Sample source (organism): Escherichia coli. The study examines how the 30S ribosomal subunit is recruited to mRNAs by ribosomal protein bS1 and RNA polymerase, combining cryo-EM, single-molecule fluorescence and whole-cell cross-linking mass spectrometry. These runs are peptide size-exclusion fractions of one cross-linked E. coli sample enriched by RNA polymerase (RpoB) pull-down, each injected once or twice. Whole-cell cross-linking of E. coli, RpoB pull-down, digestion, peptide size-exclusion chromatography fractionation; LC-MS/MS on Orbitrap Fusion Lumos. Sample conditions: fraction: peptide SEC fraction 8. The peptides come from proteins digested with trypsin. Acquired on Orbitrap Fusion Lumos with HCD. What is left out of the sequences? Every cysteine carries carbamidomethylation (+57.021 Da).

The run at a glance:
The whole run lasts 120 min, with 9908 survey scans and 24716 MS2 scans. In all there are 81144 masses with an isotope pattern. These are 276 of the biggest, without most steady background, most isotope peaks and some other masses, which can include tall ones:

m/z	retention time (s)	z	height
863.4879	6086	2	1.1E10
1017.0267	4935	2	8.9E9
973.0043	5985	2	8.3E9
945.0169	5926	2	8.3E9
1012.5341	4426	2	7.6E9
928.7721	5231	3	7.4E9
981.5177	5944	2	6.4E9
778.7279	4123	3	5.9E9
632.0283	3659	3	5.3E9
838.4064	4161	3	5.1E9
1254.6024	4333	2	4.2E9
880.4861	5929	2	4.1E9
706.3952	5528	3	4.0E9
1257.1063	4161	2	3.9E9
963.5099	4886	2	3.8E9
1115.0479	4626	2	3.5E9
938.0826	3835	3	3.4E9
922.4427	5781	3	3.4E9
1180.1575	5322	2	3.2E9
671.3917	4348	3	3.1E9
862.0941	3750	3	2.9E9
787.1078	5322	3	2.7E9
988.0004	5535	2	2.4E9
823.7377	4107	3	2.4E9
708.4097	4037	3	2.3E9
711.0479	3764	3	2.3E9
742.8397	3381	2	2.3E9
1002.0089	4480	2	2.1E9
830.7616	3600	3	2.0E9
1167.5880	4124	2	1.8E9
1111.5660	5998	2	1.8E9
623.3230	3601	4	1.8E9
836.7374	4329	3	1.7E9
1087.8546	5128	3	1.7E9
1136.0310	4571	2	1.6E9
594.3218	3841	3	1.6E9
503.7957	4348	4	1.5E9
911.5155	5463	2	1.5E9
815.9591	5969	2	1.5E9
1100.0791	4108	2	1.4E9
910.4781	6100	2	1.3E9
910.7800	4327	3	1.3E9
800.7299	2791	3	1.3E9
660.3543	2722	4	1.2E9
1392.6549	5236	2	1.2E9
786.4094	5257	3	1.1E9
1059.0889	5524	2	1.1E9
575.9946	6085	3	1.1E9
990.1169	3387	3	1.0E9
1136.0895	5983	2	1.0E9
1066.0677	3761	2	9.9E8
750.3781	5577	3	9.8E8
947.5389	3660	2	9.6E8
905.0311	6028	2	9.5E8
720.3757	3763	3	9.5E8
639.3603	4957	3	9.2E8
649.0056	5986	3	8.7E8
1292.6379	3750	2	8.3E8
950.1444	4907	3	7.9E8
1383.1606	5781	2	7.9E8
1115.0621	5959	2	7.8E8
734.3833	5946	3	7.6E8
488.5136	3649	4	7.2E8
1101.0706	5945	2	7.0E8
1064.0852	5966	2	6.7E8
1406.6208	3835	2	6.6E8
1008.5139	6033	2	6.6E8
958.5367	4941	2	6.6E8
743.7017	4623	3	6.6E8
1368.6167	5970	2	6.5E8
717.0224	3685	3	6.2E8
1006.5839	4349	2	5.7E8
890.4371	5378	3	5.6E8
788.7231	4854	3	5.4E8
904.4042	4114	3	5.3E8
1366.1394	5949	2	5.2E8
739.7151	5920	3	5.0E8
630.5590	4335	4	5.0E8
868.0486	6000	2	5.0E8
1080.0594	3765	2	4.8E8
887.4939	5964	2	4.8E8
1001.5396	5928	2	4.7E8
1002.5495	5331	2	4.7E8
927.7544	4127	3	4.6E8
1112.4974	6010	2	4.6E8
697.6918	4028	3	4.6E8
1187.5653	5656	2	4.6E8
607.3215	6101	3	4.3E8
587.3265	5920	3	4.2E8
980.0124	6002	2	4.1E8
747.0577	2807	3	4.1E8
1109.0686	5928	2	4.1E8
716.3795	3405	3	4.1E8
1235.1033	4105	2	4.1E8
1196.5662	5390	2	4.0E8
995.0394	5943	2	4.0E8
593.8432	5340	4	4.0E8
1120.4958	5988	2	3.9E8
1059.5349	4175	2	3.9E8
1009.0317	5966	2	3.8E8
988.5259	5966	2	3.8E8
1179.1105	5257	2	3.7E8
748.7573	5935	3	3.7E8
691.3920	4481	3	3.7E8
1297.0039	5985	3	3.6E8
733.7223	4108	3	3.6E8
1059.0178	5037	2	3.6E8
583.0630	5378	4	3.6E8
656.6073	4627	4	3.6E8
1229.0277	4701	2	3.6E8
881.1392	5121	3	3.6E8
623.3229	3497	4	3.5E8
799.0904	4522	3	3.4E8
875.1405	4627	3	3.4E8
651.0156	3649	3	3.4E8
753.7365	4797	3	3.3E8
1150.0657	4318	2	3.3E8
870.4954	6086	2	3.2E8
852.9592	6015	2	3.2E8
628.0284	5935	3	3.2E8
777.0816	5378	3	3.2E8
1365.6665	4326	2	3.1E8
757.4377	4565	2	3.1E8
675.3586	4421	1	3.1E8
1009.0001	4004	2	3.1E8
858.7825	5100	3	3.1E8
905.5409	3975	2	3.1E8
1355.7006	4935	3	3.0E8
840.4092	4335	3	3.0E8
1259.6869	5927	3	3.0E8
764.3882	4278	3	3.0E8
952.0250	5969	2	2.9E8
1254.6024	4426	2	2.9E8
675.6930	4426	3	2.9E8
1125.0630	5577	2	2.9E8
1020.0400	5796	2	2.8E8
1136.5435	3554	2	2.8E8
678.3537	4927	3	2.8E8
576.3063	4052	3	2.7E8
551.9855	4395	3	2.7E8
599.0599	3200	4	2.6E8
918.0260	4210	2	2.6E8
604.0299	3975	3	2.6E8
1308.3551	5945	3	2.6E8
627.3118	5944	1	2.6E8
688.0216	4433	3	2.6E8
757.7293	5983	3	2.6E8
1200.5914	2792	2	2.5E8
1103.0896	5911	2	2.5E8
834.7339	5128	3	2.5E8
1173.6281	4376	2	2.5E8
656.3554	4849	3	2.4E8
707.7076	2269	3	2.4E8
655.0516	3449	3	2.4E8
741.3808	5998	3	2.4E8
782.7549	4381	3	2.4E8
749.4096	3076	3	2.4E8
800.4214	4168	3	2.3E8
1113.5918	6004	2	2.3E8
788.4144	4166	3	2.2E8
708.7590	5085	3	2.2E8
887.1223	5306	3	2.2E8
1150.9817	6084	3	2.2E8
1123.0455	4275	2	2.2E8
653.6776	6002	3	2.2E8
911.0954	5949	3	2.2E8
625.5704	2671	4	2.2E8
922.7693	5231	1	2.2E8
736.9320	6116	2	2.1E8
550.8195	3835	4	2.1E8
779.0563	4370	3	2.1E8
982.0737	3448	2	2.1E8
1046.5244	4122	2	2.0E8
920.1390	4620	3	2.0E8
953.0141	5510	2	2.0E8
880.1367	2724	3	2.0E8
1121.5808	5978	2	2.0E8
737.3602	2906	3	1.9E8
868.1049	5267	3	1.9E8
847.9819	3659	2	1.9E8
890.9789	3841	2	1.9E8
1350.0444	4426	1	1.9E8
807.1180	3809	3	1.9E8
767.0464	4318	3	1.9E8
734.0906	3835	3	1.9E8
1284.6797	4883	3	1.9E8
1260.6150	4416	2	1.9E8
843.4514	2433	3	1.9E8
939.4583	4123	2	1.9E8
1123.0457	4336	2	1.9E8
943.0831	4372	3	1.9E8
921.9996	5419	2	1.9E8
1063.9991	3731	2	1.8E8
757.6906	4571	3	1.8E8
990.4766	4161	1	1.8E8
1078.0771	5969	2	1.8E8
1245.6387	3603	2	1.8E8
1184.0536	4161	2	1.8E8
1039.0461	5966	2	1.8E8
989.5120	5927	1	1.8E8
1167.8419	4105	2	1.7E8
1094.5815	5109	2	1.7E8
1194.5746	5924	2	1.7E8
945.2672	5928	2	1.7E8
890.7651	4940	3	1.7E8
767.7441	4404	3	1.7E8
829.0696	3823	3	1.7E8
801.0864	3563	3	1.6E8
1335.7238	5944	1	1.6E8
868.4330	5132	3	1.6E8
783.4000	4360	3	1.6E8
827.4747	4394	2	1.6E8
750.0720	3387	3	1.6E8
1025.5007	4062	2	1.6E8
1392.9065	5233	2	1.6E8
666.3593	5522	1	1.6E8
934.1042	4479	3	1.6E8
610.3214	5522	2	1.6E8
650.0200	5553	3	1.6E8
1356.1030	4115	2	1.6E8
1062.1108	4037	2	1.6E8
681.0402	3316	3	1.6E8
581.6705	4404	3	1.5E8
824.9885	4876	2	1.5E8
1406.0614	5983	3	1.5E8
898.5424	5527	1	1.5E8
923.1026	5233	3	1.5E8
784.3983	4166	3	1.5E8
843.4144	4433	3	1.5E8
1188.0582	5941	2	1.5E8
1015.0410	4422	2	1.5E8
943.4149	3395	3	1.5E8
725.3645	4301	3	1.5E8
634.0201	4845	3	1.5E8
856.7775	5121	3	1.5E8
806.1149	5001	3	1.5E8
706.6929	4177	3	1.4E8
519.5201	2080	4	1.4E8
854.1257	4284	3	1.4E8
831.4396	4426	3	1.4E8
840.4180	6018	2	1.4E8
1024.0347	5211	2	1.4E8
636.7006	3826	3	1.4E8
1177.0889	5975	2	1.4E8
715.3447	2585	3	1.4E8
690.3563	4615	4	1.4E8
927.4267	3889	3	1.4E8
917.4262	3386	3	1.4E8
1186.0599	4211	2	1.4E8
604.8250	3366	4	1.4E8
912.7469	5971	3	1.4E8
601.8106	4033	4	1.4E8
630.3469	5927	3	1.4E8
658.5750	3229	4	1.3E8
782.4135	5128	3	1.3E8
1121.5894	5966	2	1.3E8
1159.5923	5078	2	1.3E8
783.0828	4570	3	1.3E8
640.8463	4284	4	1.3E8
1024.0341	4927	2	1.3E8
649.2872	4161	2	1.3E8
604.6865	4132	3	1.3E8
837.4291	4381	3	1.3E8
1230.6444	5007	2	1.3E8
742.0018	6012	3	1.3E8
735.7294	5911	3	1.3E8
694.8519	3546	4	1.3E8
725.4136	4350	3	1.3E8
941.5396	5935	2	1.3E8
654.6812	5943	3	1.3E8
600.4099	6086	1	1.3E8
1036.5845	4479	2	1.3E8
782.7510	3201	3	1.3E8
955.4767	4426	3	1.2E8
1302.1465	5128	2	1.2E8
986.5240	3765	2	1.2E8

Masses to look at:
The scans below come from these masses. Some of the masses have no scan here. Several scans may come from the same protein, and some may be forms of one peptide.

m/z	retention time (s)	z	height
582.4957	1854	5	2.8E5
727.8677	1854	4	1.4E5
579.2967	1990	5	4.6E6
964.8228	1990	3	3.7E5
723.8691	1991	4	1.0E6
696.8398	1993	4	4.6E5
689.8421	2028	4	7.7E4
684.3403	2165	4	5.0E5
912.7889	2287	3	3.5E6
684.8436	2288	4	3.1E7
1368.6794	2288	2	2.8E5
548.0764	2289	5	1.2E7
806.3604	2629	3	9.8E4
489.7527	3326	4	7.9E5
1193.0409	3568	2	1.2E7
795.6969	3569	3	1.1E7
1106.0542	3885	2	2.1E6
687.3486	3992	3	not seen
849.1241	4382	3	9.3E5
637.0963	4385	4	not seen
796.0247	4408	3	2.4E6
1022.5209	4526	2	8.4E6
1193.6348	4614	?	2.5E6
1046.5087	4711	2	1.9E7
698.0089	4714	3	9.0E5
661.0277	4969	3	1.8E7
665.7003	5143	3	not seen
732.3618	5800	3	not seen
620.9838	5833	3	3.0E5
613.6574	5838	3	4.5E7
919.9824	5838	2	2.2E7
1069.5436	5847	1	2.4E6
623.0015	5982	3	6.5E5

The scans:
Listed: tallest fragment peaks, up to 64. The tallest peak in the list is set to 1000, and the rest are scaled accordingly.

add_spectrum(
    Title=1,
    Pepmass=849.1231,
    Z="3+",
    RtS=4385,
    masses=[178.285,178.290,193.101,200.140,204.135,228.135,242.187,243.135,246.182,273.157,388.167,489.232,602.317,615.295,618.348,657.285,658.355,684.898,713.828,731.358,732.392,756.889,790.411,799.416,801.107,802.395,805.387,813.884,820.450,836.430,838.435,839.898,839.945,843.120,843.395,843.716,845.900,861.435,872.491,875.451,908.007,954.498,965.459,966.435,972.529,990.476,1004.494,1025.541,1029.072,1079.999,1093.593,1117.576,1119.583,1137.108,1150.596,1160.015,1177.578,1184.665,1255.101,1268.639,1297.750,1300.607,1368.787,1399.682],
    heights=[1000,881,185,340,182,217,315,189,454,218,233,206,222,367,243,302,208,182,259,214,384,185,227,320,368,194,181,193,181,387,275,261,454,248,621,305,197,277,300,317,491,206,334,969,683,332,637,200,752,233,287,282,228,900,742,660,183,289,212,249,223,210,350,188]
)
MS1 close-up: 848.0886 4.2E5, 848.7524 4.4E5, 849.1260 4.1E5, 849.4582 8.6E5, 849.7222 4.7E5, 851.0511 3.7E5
ID: SGKSELEAFEVALE[+14.0157]NVRPTVEVK (less likely, 15%); alternatively SGKSELEAFEVALENVRPTVE[+14.0157]VK (less likely, 15%); alternatively SGKSELEAFEVALENVR[+14.0157]PTVEVK (less likely, 5%)
The peaks do not settle the modification site.
Protein: Small ribosomal subunit protein uS7 (rpsG, P66607), if the peptide is right
Interpreted peaks, assuming the first: y2 246.182, b3 273.157, b5 489.232, b6 602.317, y12^2+ 684.898, b7 731.358, y21^3+ 801.107, b8 802.395, parent-H2O^3+ 843.120, y15^2+ 872.491, y16^2+ 908.007, y17^2+ 972.529, y18^2+ 1029.072, y19^2+ 1093.593, y20^2+ 1137.108, b21^2+ 1150.596, b11 1177.578, y10 1184.665, y11 1297.750, y12 1368.787

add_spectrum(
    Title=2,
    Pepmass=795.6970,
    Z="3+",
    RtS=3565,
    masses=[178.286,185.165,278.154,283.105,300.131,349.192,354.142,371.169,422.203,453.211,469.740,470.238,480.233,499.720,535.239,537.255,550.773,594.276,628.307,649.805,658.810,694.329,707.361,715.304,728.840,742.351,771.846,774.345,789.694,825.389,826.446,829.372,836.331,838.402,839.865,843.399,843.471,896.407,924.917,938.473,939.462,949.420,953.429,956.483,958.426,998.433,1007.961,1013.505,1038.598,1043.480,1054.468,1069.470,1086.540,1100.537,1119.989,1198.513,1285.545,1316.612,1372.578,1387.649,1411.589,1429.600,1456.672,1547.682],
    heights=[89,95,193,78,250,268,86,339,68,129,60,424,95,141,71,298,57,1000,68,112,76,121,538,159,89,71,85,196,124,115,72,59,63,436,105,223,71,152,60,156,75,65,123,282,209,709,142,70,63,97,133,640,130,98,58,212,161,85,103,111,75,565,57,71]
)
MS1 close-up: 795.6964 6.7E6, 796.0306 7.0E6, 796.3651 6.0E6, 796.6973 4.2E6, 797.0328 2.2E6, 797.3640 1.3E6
ID: NGQAVGTNTIGSSEACMLGGMAMK (almost certain, 99%)
Protein: Glutamate decarboxylase alpha (gadA, P58228) (or a close relative)
Interpreted peaks: y2 278.154, b3-NH3 283.105, b3 300.131, y3 349.192, b4-NH3 354.142, b4 371.169, b5-NH3 453.211, b5 470.238, y4 480.233, y9^2+ 499.720, y10^2+ 535.239, y5 537.255, y6 594.276, b7 628.307, y7 707.361, y14^2+ 715.304, b8 742.351, y15^2+ 771.846, parent-H2O^3+ 789.694, b9-H2O 825.389, y8 838.402, b9 843.399, b10-H2O 938.473, b10-NH3 939.462, y19-H2O^2+ 949.420, b10 956.483, y19^2+ 958.426, y9 998.433, y20^2+ 1007.961, b11 1013.505, y21^2+ 1043.480, y10 1069.470, b12 1100.537, y11 1198.513, y12 1285.545, b14 1316.612, y13 1372.578, b15 1387.649, y14-H2O 1411.589, y14 1429.600, b16 1547.682

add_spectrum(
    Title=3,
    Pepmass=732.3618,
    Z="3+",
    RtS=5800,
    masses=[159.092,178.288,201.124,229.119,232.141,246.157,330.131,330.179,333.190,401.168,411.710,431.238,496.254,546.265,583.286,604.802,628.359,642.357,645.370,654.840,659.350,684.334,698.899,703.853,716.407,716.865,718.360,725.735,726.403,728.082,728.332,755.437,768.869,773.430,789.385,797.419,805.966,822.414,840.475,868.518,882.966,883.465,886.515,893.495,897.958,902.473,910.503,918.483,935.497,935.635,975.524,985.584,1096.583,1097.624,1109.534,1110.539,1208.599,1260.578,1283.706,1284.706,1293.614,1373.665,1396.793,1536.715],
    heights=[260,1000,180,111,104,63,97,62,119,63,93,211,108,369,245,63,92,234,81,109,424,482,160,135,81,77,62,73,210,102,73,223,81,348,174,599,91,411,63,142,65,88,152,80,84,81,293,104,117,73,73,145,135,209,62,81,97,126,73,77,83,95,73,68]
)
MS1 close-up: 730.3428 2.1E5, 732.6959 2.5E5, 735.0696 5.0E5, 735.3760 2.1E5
ID: no peptide assigned

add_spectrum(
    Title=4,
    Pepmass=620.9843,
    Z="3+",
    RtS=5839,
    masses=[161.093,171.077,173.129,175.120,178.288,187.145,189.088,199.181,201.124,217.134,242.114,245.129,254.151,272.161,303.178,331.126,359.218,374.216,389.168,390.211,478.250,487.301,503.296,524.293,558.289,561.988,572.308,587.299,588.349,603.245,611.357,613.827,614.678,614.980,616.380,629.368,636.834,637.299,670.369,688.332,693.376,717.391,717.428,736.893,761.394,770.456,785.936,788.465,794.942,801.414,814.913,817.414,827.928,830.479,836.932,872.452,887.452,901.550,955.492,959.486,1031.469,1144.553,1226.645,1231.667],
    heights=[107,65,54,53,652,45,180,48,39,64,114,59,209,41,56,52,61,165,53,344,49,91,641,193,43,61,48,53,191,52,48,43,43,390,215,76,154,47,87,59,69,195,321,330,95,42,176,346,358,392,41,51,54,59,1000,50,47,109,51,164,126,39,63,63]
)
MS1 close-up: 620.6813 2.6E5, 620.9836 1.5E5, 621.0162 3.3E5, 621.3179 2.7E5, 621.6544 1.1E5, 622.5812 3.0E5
ID: none found

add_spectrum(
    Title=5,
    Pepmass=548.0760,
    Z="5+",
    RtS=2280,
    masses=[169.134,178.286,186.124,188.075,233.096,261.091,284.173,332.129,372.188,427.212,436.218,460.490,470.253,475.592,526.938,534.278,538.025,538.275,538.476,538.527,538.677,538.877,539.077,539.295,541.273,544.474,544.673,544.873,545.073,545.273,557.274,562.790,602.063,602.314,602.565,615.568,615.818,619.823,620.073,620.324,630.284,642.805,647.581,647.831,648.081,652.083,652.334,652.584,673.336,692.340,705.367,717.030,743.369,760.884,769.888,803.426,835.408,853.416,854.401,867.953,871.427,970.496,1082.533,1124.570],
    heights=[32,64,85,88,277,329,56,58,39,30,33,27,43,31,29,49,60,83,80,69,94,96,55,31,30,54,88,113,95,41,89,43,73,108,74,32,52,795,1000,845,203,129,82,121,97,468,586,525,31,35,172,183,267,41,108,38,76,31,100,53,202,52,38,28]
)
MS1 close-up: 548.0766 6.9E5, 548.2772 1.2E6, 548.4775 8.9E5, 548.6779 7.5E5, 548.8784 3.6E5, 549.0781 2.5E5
ID: MEAAGKPTDKPNLVCGPVQICWHK (almost certain, 99%)
Protein: Glutamate decarboxylase alpha (gadA, P58228) (or a close relative)
Interpreted peaks: a2 233.096, b2 261.091, y2 284.173, b3 332.129, y5^2+ 372.188, y6^2+ 436.218, y3 470.253, y8^2+ 534.278, parent-H2O^5+ 544.474, parent-NH3^5+ 544.673, parent-NH3^5+ iso1 544.873, parent-NH3^5+ iso2 545.073, parent-NH3^5+ iso3 545.273, b16^3+ 557.274, y9^2+ 562.790, y4 630.284, y10^2+ 642.805, y11^2+ 692.340, y18^3+ 717.030, y5 743.369, b16^2+ 835.408, y6-NH3 854.401, y6 871.427, y7 970.496, y9 1124.570

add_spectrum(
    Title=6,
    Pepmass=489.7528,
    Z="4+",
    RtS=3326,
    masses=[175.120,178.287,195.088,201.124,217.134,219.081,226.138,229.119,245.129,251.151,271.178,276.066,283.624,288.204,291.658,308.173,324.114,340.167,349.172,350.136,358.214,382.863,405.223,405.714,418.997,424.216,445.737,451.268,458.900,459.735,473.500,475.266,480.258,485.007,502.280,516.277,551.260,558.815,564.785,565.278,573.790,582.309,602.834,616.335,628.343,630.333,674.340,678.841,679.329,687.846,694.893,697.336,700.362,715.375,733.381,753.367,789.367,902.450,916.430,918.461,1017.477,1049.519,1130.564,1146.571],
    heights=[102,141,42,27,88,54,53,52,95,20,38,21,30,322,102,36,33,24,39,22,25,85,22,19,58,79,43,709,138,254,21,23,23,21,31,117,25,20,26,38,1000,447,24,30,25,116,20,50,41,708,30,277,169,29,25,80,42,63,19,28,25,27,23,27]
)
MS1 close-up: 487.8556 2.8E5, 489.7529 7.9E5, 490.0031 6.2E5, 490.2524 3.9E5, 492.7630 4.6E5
ID: PFITHHNALDLDMYLR (almost certain, 99%)
Protein: Lysine--tRNA ligase (lysS, Q8XD57) (or a close relative)
Interpreted peaks: y1 175.120, internal-LD-CO 201.124, a2 217.134, y3^2+ 226.138, internal-LD 229.119, b2 245.129, y2-NH3 271.178, y2 288.204, y4^2+ 291.658, y5-H2O^2+ 340.167, y5^2+ 349.172, b3 358.214, b10^3+ 382.863, y6^2+ 405.714, b7^2+ 424.216, y3 451.268, b12^3+ 458.900, b8^2+ 459.735, b9^2+ 516.277, b10-H2O^2+ 564.785, y4-NH3 565.278, b10^2+ 573.790, y4 582.309, b11^2+ 630.333, b12-H2O^2+ 678.841, y5-H2O 679.329, b12^2+ 687.846, y5 697.336, b6-H2O 715.375, b6 733.381, b13^2+ 753.367, b8 918.461, b10 1146.571

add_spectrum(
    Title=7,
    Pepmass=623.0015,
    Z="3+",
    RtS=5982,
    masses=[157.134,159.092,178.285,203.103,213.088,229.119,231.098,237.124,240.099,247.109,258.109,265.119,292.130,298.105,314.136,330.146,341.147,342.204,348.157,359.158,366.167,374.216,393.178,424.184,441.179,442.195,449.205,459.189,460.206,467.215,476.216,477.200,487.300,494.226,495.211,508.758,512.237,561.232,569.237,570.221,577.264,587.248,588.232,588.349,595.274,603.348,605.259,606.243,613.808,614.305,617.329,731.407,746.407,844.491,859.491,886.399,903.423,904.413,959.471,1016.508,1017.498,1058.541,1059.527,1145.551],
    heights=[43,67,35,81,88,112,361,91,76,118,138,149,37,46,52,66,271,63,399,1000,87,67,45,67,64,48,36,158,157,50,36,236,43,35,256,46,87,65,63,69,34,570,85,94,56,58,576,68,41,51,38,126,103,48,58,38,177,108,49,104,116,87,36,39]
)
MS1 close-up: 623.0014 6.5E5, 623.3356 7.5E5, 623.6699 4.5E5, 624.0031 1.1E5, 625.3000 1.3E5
ID: unassigned

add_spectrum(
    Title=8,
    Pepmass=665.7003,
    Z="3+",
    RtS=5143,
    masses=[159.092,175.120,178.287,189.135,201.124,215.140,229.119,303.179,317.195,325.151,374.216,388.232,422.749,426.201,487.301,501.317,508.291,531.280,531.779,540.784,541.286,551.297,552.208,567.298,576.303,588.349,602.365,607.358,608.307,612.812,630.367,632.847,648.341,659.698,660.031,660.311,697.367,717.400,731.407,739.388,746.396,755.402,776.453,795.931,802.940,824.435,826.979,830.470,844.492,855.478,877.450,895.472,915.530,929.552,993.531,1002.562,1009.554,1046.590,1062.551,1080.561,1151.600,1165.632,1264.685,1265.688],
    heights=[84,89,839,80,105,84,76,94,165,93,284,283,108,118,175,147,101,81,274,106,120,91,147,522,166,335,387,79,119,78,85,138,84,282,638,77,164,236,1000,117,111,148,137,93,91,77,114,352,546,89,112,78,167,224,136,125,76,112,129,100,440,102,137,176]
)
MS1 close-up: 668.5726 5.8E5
ID: KSTAE[+14.0157]SIVYSALE[+14.0157]TLAQR (about even, 50%); alternatively KSTAE[+14.0157]SIVYSALETLAQR[+14.0157] (less likely, 25%); alternatively K[+14.0157]STAESIVYSALE[+14.0157]TLAQR (less likely, 5%)
The peaks do not settle the modification site.
Protein: Small ribosomal subunit protein uS7 (rpsG, P66607)
Interpreted peaks, assuming the first: y1 175.120, internal-SI 201.124, internal-TL 215.140, y2 303.179, y3 374.216, y7^2+ 422.749, y4 487.301, b5 531.280, b10-H2O^2+ 531.779, b10^2+ 540.784, b10^2+ iso1 541.286, b11-H2O^2+ 567.298, b11^2+ 576.303, y5 588.349, b12^2+ 632.847, parent-H2O^3+ 659.698, parent-NH3^3+ 660.031, y14-NH3^2+ 795.931, b8 830.470, y7 844.492, y8 915.530, b9 993.531, y9 1002.562, b10-H2O 1062.551, b10 1080.561, b11 1151.600, y10 1165.632, b12 1264.685, b12 iso1 1265.688

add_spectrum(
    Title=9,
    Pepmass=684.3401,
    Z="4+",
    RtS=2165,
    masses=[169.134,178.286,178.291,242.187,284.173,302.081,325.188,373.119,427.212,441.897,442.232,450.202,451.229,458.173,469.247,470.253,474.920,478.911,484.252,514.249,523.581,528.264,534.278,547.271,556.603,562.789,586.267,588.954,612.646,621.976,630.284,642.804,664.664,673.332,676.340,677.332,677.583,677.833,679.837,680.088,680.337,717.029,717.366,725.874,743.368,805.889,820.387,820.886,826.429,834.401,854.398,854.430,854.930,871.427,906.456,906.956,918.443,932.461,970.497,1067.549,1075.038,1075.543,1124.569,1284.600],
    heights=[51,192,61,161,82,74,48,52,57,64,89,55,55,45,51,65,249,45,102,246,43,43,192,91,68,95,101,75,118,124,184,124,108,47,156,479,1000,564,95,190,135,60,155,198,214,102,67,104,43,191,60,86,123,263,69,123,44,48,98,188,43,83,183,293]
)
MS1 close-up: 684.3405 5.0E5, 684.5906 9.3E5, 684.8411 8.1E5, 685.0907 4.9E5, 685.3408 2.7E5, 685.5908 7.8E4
Relative to scan 5, this peptide measures about 2.01 Da lighter. Shared peaks include scan 5's y5, y6, y7, y8^2+, y9, y9^2+, y10^2+ and y18^3+. Shifted by that mass, divided by the ion's charge: that scan's b16^2+ to 834.401, b16^3+ to 556.603.
ID: M[+15.9949]E[-18.0106]AAGKPTDKPNLVCGPVQICWHK (more likely than not, 75%); alternatively M[+15.9949]EAAGKPTD[-18.0106]KPNLVCGPVQICWHK (less likely, 5%)
The peaks do not settle the modification site.
Protein: Glutamate decarboxylase alpha (gadA, P58228) (or a close relative), if the peptide is right
Interpreted peaks, assuming the first: y2 284.173, internal-PNL 325.188, internal-KPTD 442.232, b9^2+ 450.202, b13^3+ 451.229, b5 458.173, y3 470.253, b14^3+ 484.252, b10^2+ 514.249, y8^2+ 534.278, b16^3+ 556.603, y9^2+ 562.789, b6 586.267, b17^3+ 588.954, b18^3+ 621.976, y4 630.284, y10^2+ 642.804, b19^3+ 664.664, b13^2+ 676.340, parent-H2O^4+ 679.837, parent-NH3^4+ 680.088, parent-NH3^4+ iso1 680.337, y18^3+ 717.029, b14-NH3^2+ 717.366, b14^2+ 725.874, y5 743.368, b15^2+ 805.889, b16^2+ 834.401, y6-NH3 854.398, y14^2+ 854.430, y14^2+ iso1 854.930, y6 871.427, b18^2+ 932.461, y7 970.497, y8 1067.549, y18^2+ 1075.038, y18^2+ iso1 1075.543, y9 1124.569, y10 1284.600

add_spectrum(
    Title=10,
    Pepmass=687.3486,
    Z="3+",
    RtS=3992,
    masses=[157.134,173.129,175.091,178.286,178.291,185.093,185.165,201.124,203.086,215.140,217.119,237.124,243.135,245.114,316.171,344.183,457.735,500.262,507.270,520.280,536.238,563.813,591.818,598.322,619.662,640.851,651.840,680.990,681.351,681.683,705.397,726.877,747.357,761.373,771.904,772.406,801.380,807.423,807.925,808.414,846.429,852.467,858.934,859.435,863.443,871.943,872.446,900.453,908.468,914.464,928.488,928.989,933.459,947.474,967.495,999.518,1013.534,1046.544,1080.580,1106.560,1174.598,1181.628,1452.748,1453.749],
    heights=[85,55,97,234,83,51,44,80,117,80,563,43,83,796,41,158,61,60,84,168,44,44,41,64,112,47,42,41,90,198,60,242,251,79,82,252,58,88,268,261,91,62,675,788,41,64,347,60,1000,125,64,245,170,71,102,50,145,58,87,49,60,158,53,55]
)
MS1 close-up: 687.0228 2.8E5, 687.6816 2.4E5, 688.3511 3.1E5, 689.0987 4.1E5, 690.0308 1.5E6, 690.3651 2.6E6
ID: TE[+14.0157]VTYGDVTLDFGKPFEK (highly likely, 90%)
Protein: Lysine--tRNA ligase (lysS, Q8XD57)
Interpreted peaks: internal-VT-CO 173.129, internal-VT 201.124, internal-TL 215.140, a2 217.119, internal-E[+14.0157]V 243.135, b2 245.114, b3 344.183, y4 520.280, y11^2+ 640.851, parent-H2O^3+ 681.351, parent-H2O^3+ iso1 681.683, y6 705.397, y13^2+ 726.877, y14^2+ 808.414, y7 852.467, y15^2+ 858.934, y15^2+ iso1 859.435, y16^2+ 908.468, y8 967.495, y9 1080.580, y10 1181.628, y13 1452.748, y13 iso1 1453.749

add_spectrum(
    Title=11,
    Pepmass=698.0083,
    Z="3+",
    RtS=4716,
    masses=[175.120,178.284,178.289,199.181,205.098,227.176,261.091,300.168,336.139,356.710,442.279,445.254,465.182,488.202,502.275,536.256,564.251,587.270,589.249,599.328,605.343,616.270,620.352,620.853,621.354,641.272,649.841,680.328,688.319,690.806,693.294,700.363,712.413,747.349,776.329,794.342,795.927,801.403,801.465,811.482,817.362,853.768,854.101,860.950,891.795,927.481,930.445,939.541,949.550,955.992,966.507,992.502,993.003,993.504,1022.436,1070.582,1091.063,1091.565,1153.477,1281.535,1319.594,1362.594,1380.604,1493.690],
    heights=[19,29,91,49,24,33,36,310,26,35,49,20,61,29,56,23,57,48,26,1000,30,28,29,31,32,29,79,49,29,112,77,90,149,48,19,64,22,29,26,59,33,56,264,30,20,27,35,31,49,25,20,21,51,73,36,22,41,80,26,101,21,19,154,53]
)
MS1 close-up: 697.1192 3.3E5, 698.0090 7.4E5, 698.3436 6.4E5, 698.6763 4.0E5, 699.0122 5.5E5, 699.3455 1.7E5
ID: GFMEVETPMMQVIPGGAAAR (almost certain, 99%)
Protein: Lysine--tRNA ligase (lysS, Q8XD57)
Interpreted peaks: y1 175.120, b2 205.098, internal-ME 261.091, y7^2+ 300.168, b3 336.139, y8^2+ 356.710, y5 445.254, b4 465.182, internal-PMMQ 488.202, y6 502.275, a5 536.256, b5 564.251, internal-PMMQV 587.270, y7 599.328, y13^2+ 649.841, b6 693.294, y14^2+ 700.363, y8 712.413, b7-H2O 776.329, b7 794.342, y9 811.482, y10 939.541, b9 1022.436, y11 1070.582, b10 1153.477, b11 1281.535, b12-H2O 1362.594, b12 1380.604, b13 1493.690

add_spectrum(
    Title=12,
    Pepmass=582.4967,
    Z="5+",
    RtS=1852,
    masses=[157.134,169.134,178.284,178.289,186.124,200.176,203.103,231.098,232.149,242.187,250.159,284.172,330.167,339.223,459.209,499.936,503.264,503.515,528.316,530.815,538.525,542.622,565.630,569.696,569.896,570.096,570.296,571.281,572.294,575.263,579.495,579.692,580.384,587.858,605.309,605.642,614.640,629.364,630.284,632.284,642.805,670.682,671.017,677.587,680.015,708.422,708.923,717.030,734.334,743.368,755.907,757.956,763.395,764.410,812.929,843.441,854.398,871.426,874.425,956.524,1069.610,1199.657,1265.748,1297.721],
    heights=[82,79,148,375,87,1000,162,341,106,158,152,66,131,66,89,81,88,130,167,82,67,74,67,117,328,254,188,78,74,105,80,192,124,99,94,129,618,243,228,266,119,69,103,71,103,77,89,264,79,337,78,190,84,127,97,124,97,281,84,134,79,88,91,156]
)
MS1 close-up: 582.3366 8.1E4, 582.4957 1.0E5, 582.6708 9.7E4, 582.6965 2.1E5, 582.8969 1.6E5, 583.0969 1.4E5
Compared with scan 5, this peptide measures about 172.10 Da heavier. Shared peaks include that scan's y2, y4, y5, y6, y10^2+ and y18^3+. Shifted by that mass, divided by the ion's charge: that scan's b16^3+ to 614.640 (b17^3+ here).
ID: RM[+15.9949]EAAGKPTDKPNLVCGPVQICWHK (highly likely, 90%)
Protein: Glutamate decarboxylase alpha (gadA, P58228) (or a close relative)
Interpreted peaks: y2 284.172, parent-CH4SO^5+ 569.696, parent-CH4SO^5+ iso1 569.896, parent-CH4SO^5+ iso2 570.096, parent-CH4SO^5+ iso3 570.296, b5 575.263, b17^3+ 614.640, y4 630.284, b6 632.284, y10^2+ 642.805, b19^3+ 680.015, y18^3+ 717.030, y5 743.368, b14^2+ 763.395, b15^2+ 812.929, y6-NH3 854.398, y6 871.426

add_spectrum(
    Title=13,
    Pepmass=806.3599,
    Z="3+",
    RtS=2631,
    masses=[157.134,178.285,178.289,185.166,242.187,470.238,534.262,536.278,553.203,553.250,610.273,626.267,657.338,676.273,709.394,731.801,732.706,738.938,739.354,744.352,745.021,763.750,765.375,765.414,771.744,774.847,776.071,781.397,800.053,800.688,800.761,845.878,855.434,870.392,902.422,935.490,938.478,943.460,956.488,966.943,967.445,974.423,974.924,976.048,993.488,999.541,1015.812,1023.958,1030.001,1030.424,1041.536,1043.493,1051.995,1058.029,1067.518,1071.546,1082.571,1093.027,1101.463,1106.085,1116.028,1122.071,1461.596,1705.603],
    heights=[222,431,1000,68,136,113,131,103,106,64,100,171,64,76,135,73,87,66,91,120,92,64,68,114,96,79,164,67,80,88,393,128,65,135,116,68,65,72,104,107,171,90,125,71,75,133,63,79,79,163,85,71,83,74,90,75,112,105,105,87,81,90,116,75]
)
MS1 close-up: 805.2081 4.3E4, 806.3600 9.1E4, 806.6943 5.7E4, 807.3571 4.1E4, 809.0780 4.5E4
Relative to scan 2, the neutral mass is about 31.99 Da heavier. Recurring here: scan 2's b5 and b10. Moved by the same mass: scan 2's y6 to 626.267, y7 to 739.354, y8 to 870.392, y9 to 1030.424, y10 to 1101.463.
ID: NGQAVGTNTIGSSEACMLGGM[+15.9949]AM[+15.9949]K (more likely than not, 70%); alternatively NGQAVGTNTIGSSEACM[+15.9949]LGGMAM[+15.9949]K (less likely, 10%); alternatively NGQAVGTNTIGSSEACM[+15.9949]LGGM[+15.9949]AMK (less likely, 5%)
The peaks do not settle the modification site.
Protein: Glutamate decarboxylase alpha (gadA, P58228) (or a close relative)
Interpreted peaks, assuming the first: b5 470.238, y6 626.267, y7 739.354, parent-NH3^3+ 800.688, y8 870.392, b10-H2O 938.478, b10 956.488, y19^2+ 974.423, y19^2+ iso1 974.924, y20^2+ 1023.958, y9 1030.424, y10 1101.463, y14 1461.596

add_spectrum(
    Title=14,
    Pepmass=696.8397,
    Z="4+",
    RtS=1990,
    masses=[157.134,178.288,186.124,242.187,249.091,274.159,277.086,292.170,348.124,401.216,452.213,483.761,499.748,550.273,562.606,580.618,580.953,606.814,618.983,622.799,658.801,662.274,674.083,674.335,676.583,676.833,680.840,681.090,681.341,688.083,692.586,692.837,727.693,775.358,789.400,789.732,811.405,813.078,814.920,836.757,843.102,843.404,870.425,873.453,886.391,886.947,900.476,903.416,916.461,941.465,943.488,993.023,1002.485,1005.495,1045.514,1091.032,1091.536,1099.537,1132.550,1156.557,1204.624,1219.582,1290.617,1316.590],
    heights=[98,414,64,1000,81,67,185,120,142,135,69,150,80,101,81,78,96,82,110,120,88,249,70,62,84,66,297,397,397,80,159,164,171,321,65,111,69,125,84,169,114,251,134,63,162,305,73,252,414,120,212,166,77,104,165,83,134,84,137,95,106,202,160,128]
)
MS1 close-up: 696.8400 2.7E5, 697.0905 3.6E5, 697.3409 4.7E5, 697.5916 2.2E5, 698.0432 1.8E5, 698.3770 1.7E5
ID: M[+15.9949]EAAGKPTDKPNLVCGPVQICW[+31.9898]HK (highly likely, 85%)
Protein: Glutamate decarboxylase alpha (gadA, P58228) (or a close relative)
Interpreted peaks: a2 249.091, b2 277.086, b3 348.124, y6^2+ 452.213, y8^2+ 550.273, b16^3+ 562.606, y14^3+ 580.618, y14^3+ iso1 580.953, y10^2+ 658.801, y4 662.274, b13-NH3^2+ 676.833, parent-CH4SO^4+ 680.840, parent-CH4SO^4+ iso1 681.090, parent-CH4SO^4+ iso2 681.341, parent-NH3^4+ 692.586, parent-NH3^4+ iso1 692.837, y18^3+ 727.693, y5 775.358, y20^3+ 789.400, y20^3+ iso1 789.732, y21^3+ 813.078, y22^3+ 836.757, b16^2+ 843.404, y14^2+ 870.425, y6-NH3 886.391, y6 903.416, b18^2+ 941.465, y7 1002.485, b19^2+ 1005.495, y18^2+ 1091.032, y18^2+ iso1 1091.536, y8 1099.537, y9 1156.557, y10 1316.590

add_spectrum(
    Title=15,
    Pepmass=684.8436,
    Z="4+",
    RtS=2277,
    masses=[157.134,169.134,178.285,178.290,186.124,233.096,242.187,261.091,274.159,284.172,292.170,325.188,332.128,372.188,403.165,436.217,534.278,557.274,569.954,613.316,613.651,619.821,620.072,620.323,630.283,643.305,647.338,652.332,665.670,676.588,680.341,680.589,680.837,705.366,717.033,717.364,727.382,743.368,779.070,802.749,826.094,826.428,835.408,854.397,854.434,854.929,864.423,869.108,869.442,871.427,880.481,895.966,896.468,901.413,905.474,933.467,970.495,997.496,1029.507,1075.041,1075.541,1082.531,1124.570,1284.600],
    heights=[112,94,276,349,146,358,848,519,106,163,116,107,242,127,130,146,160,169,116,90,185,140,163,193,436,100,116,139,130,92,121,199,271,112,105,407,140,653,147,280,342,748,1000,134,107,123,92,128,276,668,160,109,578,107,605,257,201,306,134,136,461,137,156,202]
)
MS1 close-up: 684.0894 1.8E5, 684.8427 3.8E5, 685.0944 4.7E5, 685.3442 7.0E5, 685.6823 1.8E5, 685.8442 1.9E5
Same neutral mass as scan 5, in a different charge state and at about the same time. Shared peaks include scan 5's y5, y5^2+, y6, y6^2+, y7, y8^2+, y9 and y18^3+.
ID: MEAAGKPTDKPNLVCGPVQICWHK (almost certain, 99%)
Protein: Glutamate decarboxylase alpha (gadA, P58228) (or a close relative)
Interpreted peaks: internal-GK 186.124, a2 233.096, b2 261.091, y2 284.172, internal-PNL 325.188, b3 332.128, y5^2+ 372.188, b4 403.165, y6^2+ 436.217, y8^2+ 534.278, b16^3+ 557.274, y14^3+ 569.954, y22^4+ 619.821, y22^4+ iso1 620.072, y22^4+ iso2 620.323, y4 630.283, parent-H2O^4+ 680.341, parent-NH3^4+ 680.589, parent-NH3^4+ iso1 680.837, y18^3+ 717.033, y5 743.368, y22^3+ 826.094, y22^3+ iso1 826.428, b16^2+ 835.408, y6-NH3 854.397, y14^2+ 854.434, y14^2+ iso1 854.929, y23^3+ 869.108, y23^3+ iso1 869.442, y6 871.427, b9 901.413, b18^2+ 933.467, y7 970.495, b19^2+ 997.496, b10 1029.507, y18^2+ 1075.041, y9 1124.570, y10 1284.600

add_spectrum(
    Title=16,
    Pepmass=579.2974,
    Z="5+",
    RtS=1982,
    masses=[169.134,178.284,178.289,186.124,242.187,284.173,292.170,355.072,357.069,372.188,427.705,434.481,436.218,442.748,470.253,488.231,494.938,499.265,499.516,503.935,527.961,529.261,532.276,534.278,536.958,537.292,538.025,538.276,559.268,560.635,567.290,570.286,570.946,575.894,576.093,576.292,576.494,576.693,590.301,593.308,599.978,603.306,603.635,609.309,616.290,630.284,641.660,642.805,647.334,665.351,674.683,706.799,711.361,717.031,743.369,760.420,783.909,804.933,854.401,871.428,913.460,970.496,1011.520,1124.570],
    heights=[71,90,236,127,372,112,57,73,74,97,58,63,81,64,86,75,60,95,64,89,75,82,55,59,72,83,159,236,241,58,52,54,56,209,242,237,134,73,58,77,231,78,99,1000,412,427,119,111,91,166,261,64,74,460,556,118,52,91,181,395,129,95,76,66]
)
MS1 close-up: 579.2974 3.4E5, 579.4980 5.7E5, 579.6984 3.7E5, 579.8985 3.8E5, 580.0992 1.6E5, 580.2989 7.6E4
Relative to scan 12, this peptide measures about 16.00 Da lighter. Shared peaks include scan 12's y2, y4, y5, y6, y10^2+ and y18^3+. Shifted by that mass, divided by the ion's charge: scan 12's b5 to 559.268, b6 to 616.290, b15^2+ to 804.933, b17^3+ to 609.309, b19^3+ to 674.683.
ID: RMEAAGKPTDKPNLVCGPVQICWHK (almost certain, 99%)
Protein: Glutamate decarboxylase alpha (gadA, P58228) (or a close relative)
Interpreted peaks: internal-GK 186.124, y2 284.173, y5^2+ 372.188, y6-NH3^2+ 427.705, y6^2+ 436.218, y3 470.253, b4 488.231, b14^3+ 503.935, b10^2+ 529.261, y8^2+ 534.278, b15^3+ 536.958, b15^3+ iso1 537.292, b5 559.268, parent-NH3^5+ 575.894, parent-NH3^5+ iso1 576.093, parent-NH3^5+ iso2 576.292, parent-NH3^5+ iso3 576.494, b16^3+ 590.301, b11^2+ 593.308, b17^3+ 609.309, b6 616.290, y4 630.284, b18^3+ 641.660, y10^2+ 642.805, b19^3+ 674.683, y18^3+ 717.031, y5 743.369, b15^2+ 804.933, y6-NH3 854.401, y6 871.428, b17^2+ 913.460, y7 970.496, b19^2+ 1011.520, y9 1124.570

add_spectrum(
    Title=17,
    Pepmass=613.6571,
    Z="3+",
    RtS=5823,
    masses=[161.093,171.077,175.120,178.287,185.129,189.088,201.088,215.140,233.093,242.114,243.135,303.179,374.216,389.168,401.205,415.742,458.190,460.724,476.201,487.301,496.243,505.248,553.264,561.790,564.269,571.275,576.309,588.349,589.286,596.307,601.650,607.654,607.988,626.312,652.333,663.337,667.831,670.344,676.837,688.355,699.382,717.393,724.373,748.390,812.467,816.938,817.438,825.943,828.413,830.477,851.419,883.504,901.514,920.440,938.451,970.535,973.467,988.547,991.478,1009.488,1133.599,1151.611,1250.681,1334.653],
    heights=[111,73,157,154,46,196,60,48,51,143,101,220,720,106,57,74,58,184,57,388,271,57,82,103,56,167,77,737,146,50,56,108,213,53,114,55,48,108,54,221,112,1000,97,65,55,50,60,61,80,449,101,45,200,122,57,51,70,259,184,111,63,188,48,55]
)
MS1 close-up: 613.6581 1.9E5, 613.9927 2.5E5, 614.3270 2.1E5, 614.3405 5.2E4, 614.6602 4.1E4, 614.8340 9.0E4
ID: STAESIVYSALETLAQR (almost certain, 99%)
Protein: Small ribosomal subunit protein uS7 (rpsG, P66607)
Interpreted peaks: a2 161.093, b2-H2O 171.077, y1 175.120, internal-AL 185.129, b2 189.088, internal-AE 201.088, internal-TL 215.140, b3-H2O 242.114, internal-LE 243.135, y2 303.179, y3 374.216, b4 389.168, internal-AESI 401.205, y7^2+ 415.742, b5-H2O 458.190, b5 476.201, y4 487.301, b6-H2O 571.275, y10^2+ 576.309, y5 588.349, b6 589.286, parent-H2O^3+ 607.654, parent-NH3^3+ 607.988, b7-H2O 670.344, b7 688.355, y6-H2O 699.382, y6 717.393, y7-H2O 812.467, y15-H2O^2+ 816.938, y15-H2O^2+ iso1 817.438, y15^2+ 825.943, y7 830.477, b8 851.419, y8-H2O 883.504, y8 901.514, b9-H2O 920.440, b9 938.451, y9-H2O 970.535, y9 988.547, b10-H2O 991.478, b10 1009.488, y10-H2O 1133.599, y10 1151.611, y11 1250.681, b13-H2O 1334.653

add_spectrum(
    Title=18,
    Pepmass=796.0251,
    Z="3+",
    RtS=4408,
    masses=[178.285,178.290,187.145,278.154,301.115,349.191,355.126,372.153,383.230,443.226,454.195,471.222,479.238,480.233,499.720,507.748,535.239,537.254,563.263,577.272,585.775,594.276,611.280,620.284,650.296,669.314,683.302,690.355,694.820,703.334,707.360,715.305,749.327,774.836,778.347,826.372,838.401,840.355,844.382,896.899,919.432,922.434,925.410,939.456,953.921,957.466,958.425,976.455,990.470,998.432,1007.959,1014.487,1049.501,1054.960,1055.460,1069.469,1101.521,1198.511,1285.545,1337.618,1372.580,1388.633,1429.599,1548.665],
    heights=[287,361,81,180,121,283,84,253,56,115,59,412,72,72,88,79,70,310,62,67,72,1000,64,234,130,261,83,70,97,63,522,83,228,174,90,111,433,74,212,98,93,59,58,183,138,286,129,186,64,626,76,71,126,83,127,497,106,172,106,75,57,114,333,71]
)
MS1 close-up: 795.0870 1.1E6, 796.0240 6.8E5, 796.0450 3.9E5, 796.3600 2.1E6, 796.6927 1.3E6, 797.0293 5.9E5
Against scan 2, this peptide measures about 0.98 Da heavier. Recurring here: that scan's y10^2+, y11, y12, y13, y14, y14^2+, y19^2+ and y20^2+. Moved by the same mass: that scan's b3 to 301.115, b4 to 372.153, b5 to 471.222, b9 to 844.382, b10 to 957.466.
ID: N[+0.9840]GQAVGTNTIGSSEACMLGGMAMK (highly likely, 90%); alternatively NGQ[+0.9840]AVGTNTIGSSEACMLGGMAMK (less likely, 5%)
The peaks do not settle the modification site.
Protein: Glutamate decarboxylase alpha (gadA, P58228) (or a close relative)
Interpreted peaks, assuming the first: y2 278.154, b3 301.115, y3 349.191, b4-NH3 355.126, b4 372.153, a5 443.226, b5-NH3 454.195, b5 471.222, y4 480.233, y9^2+ 499.720, y10^2+ 535.239, y5 537.254, y6 594.276, b7-H2O 611.280, y7 707.360, y14^2+ 715.305, b9-H2O 826.372, y8 838.401, b9 844.382, b10-H2O 939.456, b10 957.466, y19^2+ 958.425, y9 998.432, y20^2+ 1007.959, b11 1014.487, y10 1069.469, b12 1101.521, y11 1198.511, y12 1285.545, y13 1372.580, b15 1388.633, y14 1429.599, b16 1548.665

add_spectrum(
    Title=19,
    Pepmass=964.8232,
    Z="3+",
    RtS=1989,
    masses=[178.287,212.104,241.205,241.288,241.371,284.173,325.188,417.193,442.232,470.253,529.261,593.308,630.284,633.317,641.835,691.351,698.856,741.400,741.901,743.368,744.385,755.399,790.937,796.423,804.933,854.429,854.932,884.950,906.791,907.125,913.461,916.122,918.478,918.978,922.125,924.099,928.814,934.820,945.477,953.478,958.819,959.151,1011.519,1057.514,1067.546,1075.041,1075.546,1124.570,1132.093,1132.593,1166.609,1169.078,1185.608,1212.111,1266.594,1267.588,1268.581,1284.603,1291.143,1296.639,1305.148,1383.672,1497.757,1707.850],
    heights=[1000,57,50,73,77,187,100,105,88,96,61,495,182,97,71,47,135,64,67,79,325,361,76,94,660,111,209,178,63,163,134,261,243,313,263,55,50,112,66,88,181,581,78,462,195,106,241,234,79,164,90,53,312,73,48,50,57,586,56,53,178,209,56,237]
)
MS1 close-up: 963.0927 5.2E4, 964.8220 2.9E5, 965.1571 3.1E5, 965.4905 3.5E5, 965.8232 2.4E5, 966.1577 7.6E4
Same neutral mass as scan 16, in a different charge state and at about the same time. Recurring here: scan 16's b15^2+, b17^2+, b19^2+, y2, y3, y4, y5 and y9.
ID: RMEAAGKPTDKPNLVCGPVQICWHK (almost certain, 99%)
Protein: Glutamate decarboxylase alpha (gadA, P58228) (or a close relative)
Interpreted peaks: internal-PN 212.104, y2 284.173, internal-PNL 325.188, b3 417.193, internal-KPTD 442.232, y3 470.253, b10^2+ 529.261, b11^2+ 593.308, y4 630.284, b12-NH3^2+ 633.317, b12^2+ 641.835, b13^2+ 698.856, y5 743.368, b7 744.385, b14^2+ 755.399, b15-NH3^2+ 796.423, b15^2+ 804.933, y14^2+ 854.429, y14^2+ iso1 854.932, b16^2+ 884.950, b17^2+ 913.461, y15^2+ 918.478, y15^2+ iso1 918.978, y7-NH3 953.478, parent-H2O^3+ 958.819, parent-NH3^3+ 959.151, b19^2+ 1011.519, b10 1057.514, y8 1067.546, y18^2+ 1075.041, b20^2+ 1075.546, y9 1124.570, b21^2+ 1132.093, b21^2+ iso1 1132.593, b11 1185.608, b22^2+ 1212.111, y10 1284.603, b23-NH3^2+ 1296.639, b23^2+ 1305.148, y11 1383.672, y14 1707.850

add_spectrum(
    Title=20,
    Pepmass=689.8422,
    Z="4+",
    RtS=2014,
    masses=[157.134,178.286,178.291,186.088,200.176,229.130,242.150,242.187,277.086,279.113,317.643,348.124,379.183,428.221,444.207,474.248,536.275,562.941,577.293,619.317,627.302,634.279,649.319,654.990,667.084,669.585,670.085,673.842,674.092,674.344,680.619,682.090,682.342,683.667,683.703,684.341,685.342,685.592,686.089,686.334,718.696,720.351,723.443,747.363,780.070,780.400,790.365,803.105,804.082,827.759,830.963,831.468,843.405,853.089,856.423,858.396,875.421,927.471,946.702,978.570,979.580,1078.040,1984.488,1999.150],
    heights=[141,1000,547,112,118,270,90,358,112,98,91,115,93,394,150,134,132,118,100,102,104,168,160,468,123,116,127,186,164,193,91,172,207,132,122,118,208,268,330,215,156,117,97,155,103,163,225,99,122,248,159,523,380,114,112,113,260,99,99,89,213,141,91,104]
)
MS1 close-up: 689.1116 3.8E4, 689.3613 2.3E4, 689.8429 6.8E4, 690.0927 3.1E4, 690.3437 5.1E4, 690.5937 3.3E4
ID: unassigned

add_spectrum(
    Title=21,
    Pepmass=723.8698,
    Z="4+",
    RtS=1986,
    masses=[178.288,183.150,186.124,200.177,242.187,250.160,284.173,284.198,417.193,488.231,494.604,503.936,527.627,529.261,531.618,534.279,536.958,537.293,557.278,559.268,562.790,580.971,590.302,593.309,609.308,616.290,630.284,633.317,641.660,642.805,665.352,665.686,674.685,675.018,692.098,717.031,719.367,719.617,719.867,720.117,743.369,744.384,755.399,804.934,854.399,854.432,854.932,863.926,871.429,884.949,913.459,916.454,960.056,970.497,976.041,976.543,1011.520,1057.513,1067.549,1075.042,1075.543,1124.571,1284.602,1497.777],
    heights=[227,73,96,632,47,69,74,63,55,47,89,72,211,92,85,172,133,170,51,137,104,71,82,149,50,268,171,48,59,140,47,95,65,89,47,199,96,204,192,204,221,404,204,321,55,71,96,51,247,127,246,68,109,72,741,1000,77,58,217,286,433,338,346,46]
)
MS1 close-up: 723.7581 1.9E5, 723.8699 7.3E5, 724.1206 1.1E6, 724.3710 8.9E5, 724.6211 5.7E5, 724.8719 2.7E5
The same neutral mass as scan 16, at another charge and at about the same time. Recurring here: that scan's y4, y5, y6, y7, y8^2+, y9, y10^2+ and y18^3+.
ID: RMEAAGKPTDKPNLVCGPVQICWHK (almost certain, 99%)
Protein: Glutamate decarboxylase alpha (gadA, P58228) (or a close relative)
Interpreted peaks: internal-GK 186.124, y2 284.173, b3 417.193, b4 488.231, b14^3+ 503.936, b10^2+ 529.261, y8^2+ 534.279, b15^3+ 536.958, b15^3+ iso1 537.293, b5 559.268, y9^2+ 562.790, b16^3+ 590.302, b11^2+ 593.309, b17^3+ 609.308, b6 616.290, y4 630.284, b12-NH3^2+ 633.317, b18^3+ 641.660, y10^2+ 642.805, b19^3+ 674.685, b19^3+ iso1 675.018, y18^3+ 717.031, parent-H2O^4+ 719.367, parent-NH3^4+ 719.617, parent-NH3^4+ iso1 719.867, parent-NH3^4+ iso2 720.117, y5 743.369, b7 744.384, b14^2+ 755.399, b15^2+ 804.934, y6-NH3 854.399, y14^2+ 854.432, y14^2+ iso1 854.932, y6 871.429, b16^2+ 884.949, b17^2+ 913.459, y7 970.497, b19^2+ 1011.520, b10 1057.513, y8 1067.549, y18^2+ 1075.042, b20^2+ 1075.543, y9 1124.571, y10 1284.602

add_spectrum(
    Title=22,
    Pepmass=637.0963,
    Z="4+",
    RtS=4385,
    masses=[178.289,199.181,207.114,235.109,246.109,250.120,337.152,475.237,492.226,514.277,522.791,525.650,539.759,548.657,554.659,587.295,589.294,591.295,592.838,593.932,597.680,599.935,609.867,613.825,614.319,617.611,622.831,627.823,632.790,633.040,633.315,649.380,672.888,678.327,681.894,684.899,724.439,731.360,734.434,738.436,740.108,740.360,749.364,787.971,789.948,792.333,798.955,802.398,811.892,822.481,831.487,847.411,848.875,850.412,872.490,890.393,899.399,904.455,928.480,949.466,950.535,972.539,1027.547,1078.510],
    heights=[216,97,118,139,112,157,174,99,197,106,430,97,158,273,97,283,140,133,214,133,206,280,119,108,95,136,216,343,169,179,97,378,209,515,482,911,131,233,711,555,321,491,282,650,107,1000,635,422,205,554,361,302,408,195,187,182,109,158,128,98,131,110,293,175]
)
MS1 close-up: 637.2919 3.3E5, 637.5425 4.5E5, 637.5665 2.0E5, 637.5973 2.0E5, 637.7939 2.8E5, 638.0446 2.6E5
ID: SGKSELEAFEVALE[+14.0157]NVRPTVEVK (less likely, 15%); alternatively SGKSELEAFEVALENVRPTVE[+14.0157]VK (less likely, 15%); alternatively SGKSELEAFEVALENVR[+14.0157]PTVEVK (less likely, 5%)
The peaks do not settle the modification site.
Protein: Small ribosomal subunit protein uS7 (rpsG, P66607), if the peptide is right
Interpreted peaks, assuming the first: b9^2+ 475.237, b10^2+ 539.759, b11^2+ 589.294, y10^2+ 592.838, y11^2+ 649.380, y12^2+ 684.899, b7 731.360, y13^2+ 734.434, y14-H2O^2+ 789.948, y14^2+ 798.955, b8 802.398, y15^2+ 872.490, b17-H2O^2+ 928.480, b9 949.466, y17^2+ 972.539, b10 1078.510

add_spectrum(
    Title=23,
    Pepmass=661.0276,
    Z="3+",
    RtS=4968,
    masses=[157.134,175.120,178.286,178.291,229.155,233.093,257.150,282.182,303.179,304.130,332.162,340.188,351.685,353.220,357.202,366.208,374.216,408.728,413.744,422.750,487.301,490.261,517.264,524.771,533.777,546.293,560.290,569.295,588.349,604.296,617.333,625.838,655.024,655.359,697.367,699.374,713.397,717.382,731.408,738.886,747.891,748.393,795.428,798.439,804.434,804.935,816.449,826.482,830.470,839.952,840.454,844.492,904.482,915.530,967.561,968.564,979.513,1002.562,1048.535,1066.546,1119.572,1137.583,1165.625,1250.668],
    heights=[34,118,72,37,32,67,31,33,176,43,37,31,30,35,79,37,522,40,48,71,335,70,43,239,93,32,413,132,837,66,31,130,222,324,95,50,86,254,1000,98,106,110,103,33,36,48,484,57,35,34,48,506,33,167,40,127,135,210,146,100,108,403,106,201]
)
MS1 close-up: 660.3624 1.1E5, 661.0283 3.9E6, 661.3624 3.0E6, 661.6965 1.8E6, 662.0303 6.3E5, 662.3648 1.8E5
Against scan 17, this peptide measures about 142.11 Da heavier. Shared peaks include that scan's y1, y2, y3, y4 and y5.
ID: KSTAESIVYSALE[+14.0157]TLAQR (highly likely, 90%)
Protein: Small ribosomal subunit protein uS7 (rpsG, P66607)
Interpreted peaks: y1 175.120, internal-LE[+14.0157]-CO 229.155, internal-LE[+14.0157] 257.150, y2 303.179, y6-H2O^2+ 357.202, y6^2+ 366.208, y3 374.216, b8^2+ 408.728, y7-H2O^2+ 413.744, y7^2+ 422.750, y4 487.301, b9^2+ 490.261, b5 517.264, b10-H2O^2+ 524.771, b10^2+ 533.777, b11-H2O^2+ 560.290, b11^2+ 569.295, y5 588.349, b6 604.296, b12^2+ 625.838, parent-H2O^3+ 655.024, parent-NH3^3+ 655.359, b13^2+ 697.367, b7-H2O 699.374, y6-H2O 713.397, b7 717.382, y6 731.408, b14-H2O^2+ 738.886, b14^2+ 747.891, b14^2+ iso1 748.393, b15-H2O^2+ 795.428, b8-H2O 798.439, b15^2+ 804.434, b15^2+ iso1 804.935, b8 816.449, y7-H2O 826.482, b16^2+ 839.952, b16^2+ iso1 840.454, y7 844.492, y8 915.530, b9 979.513, y9 1002.562, b10-H2O 1048.535, b10 1066.546, b11-H2O 1119.572, b11 1137.583, y10 1165.625, b12 1250.668

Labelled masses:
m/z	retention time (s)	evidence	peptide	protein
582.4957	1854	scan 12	RM[+15.9949]EAAGKPTDKPNLVCGPVQICWHK	gadA (or a close relative)
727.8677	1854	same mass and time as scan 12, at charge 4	RM[+15.9949]EAAGKPTDKPNLVCGPVQICWHK	gadA (or a close relative)
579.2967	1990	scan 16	RMEAAGKPTDKPNLVCGPVQICWHK	gadA (or a close relative)
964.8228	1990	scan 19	RMEAAGKPTDKPNLVCGPVQICWHK	gadA (or a close relative)
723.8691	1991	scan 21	RMEAAGKPTDKPNLVCGPVQICWHK	gadA (or a close relative)
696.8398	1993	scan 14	M[+15.9949]EAAGKPTDKPNLVCGPVQICW[+31.9898]HK	gadA (or a close relative)
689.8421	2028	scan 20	unlabelled	-
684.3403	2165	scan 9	M[+15.9949]E[-18.0106]AAGKPTDKPNLVCGPVQICWHK (uncertain)	gadA (or a close relative), if the peptide is right
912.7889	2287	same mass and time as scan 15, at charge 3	MEAAGKPTDKPNLVCGPVQICWHK	gadA (or a close relative)
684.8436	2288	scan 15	MEAAGKPTDKPNLVCGPVQICWHK	gadA (or a close relative)
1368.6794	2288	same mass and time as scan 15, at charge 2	MEAAGKPTDKPNLVCGPVQICWHK	gadA (or a close relative)
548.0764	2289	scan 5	MEAAGKPTDKPNLVCGPVQICWHK	gadA (or a close relative)
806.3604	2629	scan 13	NGQAVGTNTIGSSEACMLGGM[+15.9949]AM[+15.9949]K (site uncertain)	gadA (or a close relative)
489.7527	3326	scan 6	PFITHHNALDLDMYLR	lysS (or a close relative)
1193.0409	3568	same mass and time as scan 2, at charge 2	NGQAVGTNTIGSSEACMLGGMAMK	gadA (or a close relative)
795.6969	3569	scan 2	NGQAVGTNTIGSSEACMLGGMAMK	gadA (or a close relative)
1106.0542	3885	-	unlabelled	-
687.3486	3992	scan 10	TE[+14.0157]VTYGDVTLDFGKPFEK	lysS
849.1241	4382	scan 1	SGKSELEAFEVALE[+14.0157]NVRPTVEVK (only a guess)	rpsG, if the peptide is right
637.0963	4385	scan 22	SGKSELEAFEVALE[+14.0157]NVRPTVEVK (only a guess)	rpsG, if the peptide is right
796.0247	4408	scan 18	N[+0.9840]GQAVGTNTIGSSEACMLGGMAMK (site uncertain)	gadA (or a close relative)
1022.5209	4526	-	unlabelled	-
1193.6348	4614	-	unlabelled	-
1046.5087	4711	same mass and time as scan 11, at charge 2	GFMEVETPMMQVIPGGAAAR	lysS
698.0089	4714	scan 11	GFMEVETPMMQVIPGGAAAR	lysS
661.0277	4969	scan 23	KSTAESIVYSALE[+14.0157]TLAQR	rpsG
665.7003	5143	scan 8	KSTAE[+14.0157]SIVYSALE[+14.0157]TLAQR (site uncertain)	rpsG
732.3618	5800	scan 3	unlabelled	-
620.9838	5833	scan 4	unlabelled	-
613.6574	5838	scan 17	STAESIVYSALETLAQR	rpsG
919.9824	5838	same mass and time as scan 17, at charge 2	STAESIVYSALETLAQR	rpsG
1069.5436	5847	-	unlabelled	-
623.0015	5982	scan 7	unlabelled	-

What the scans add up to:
- Scans 2, 5, 12, 13, 14, 15, 16, 18, 19 and 21: 3 peptides of Glutamate decarboxylase alpha (gadA, P58228). These scans cover residues 115-138 and 144-168 of its 466 residues. Each could also come from a close relative. Scan 9 may belong here too.
- Scans 6, 10 and 11: 3 peptides of Lysine--tRNA ligase (lysS, Q8XD57). These scans cover residues 202-237 and 309-326 of its 505 residues. 1 of the peptides could also come from a close relative.
- Scans 8, 17 and 23: 2 peptides of Small ribosomal subunit protein uS7 (rpsG, P66607). These scans cover residues 36-53 of its 156 residues. Scans 1 and 22 may belong here too.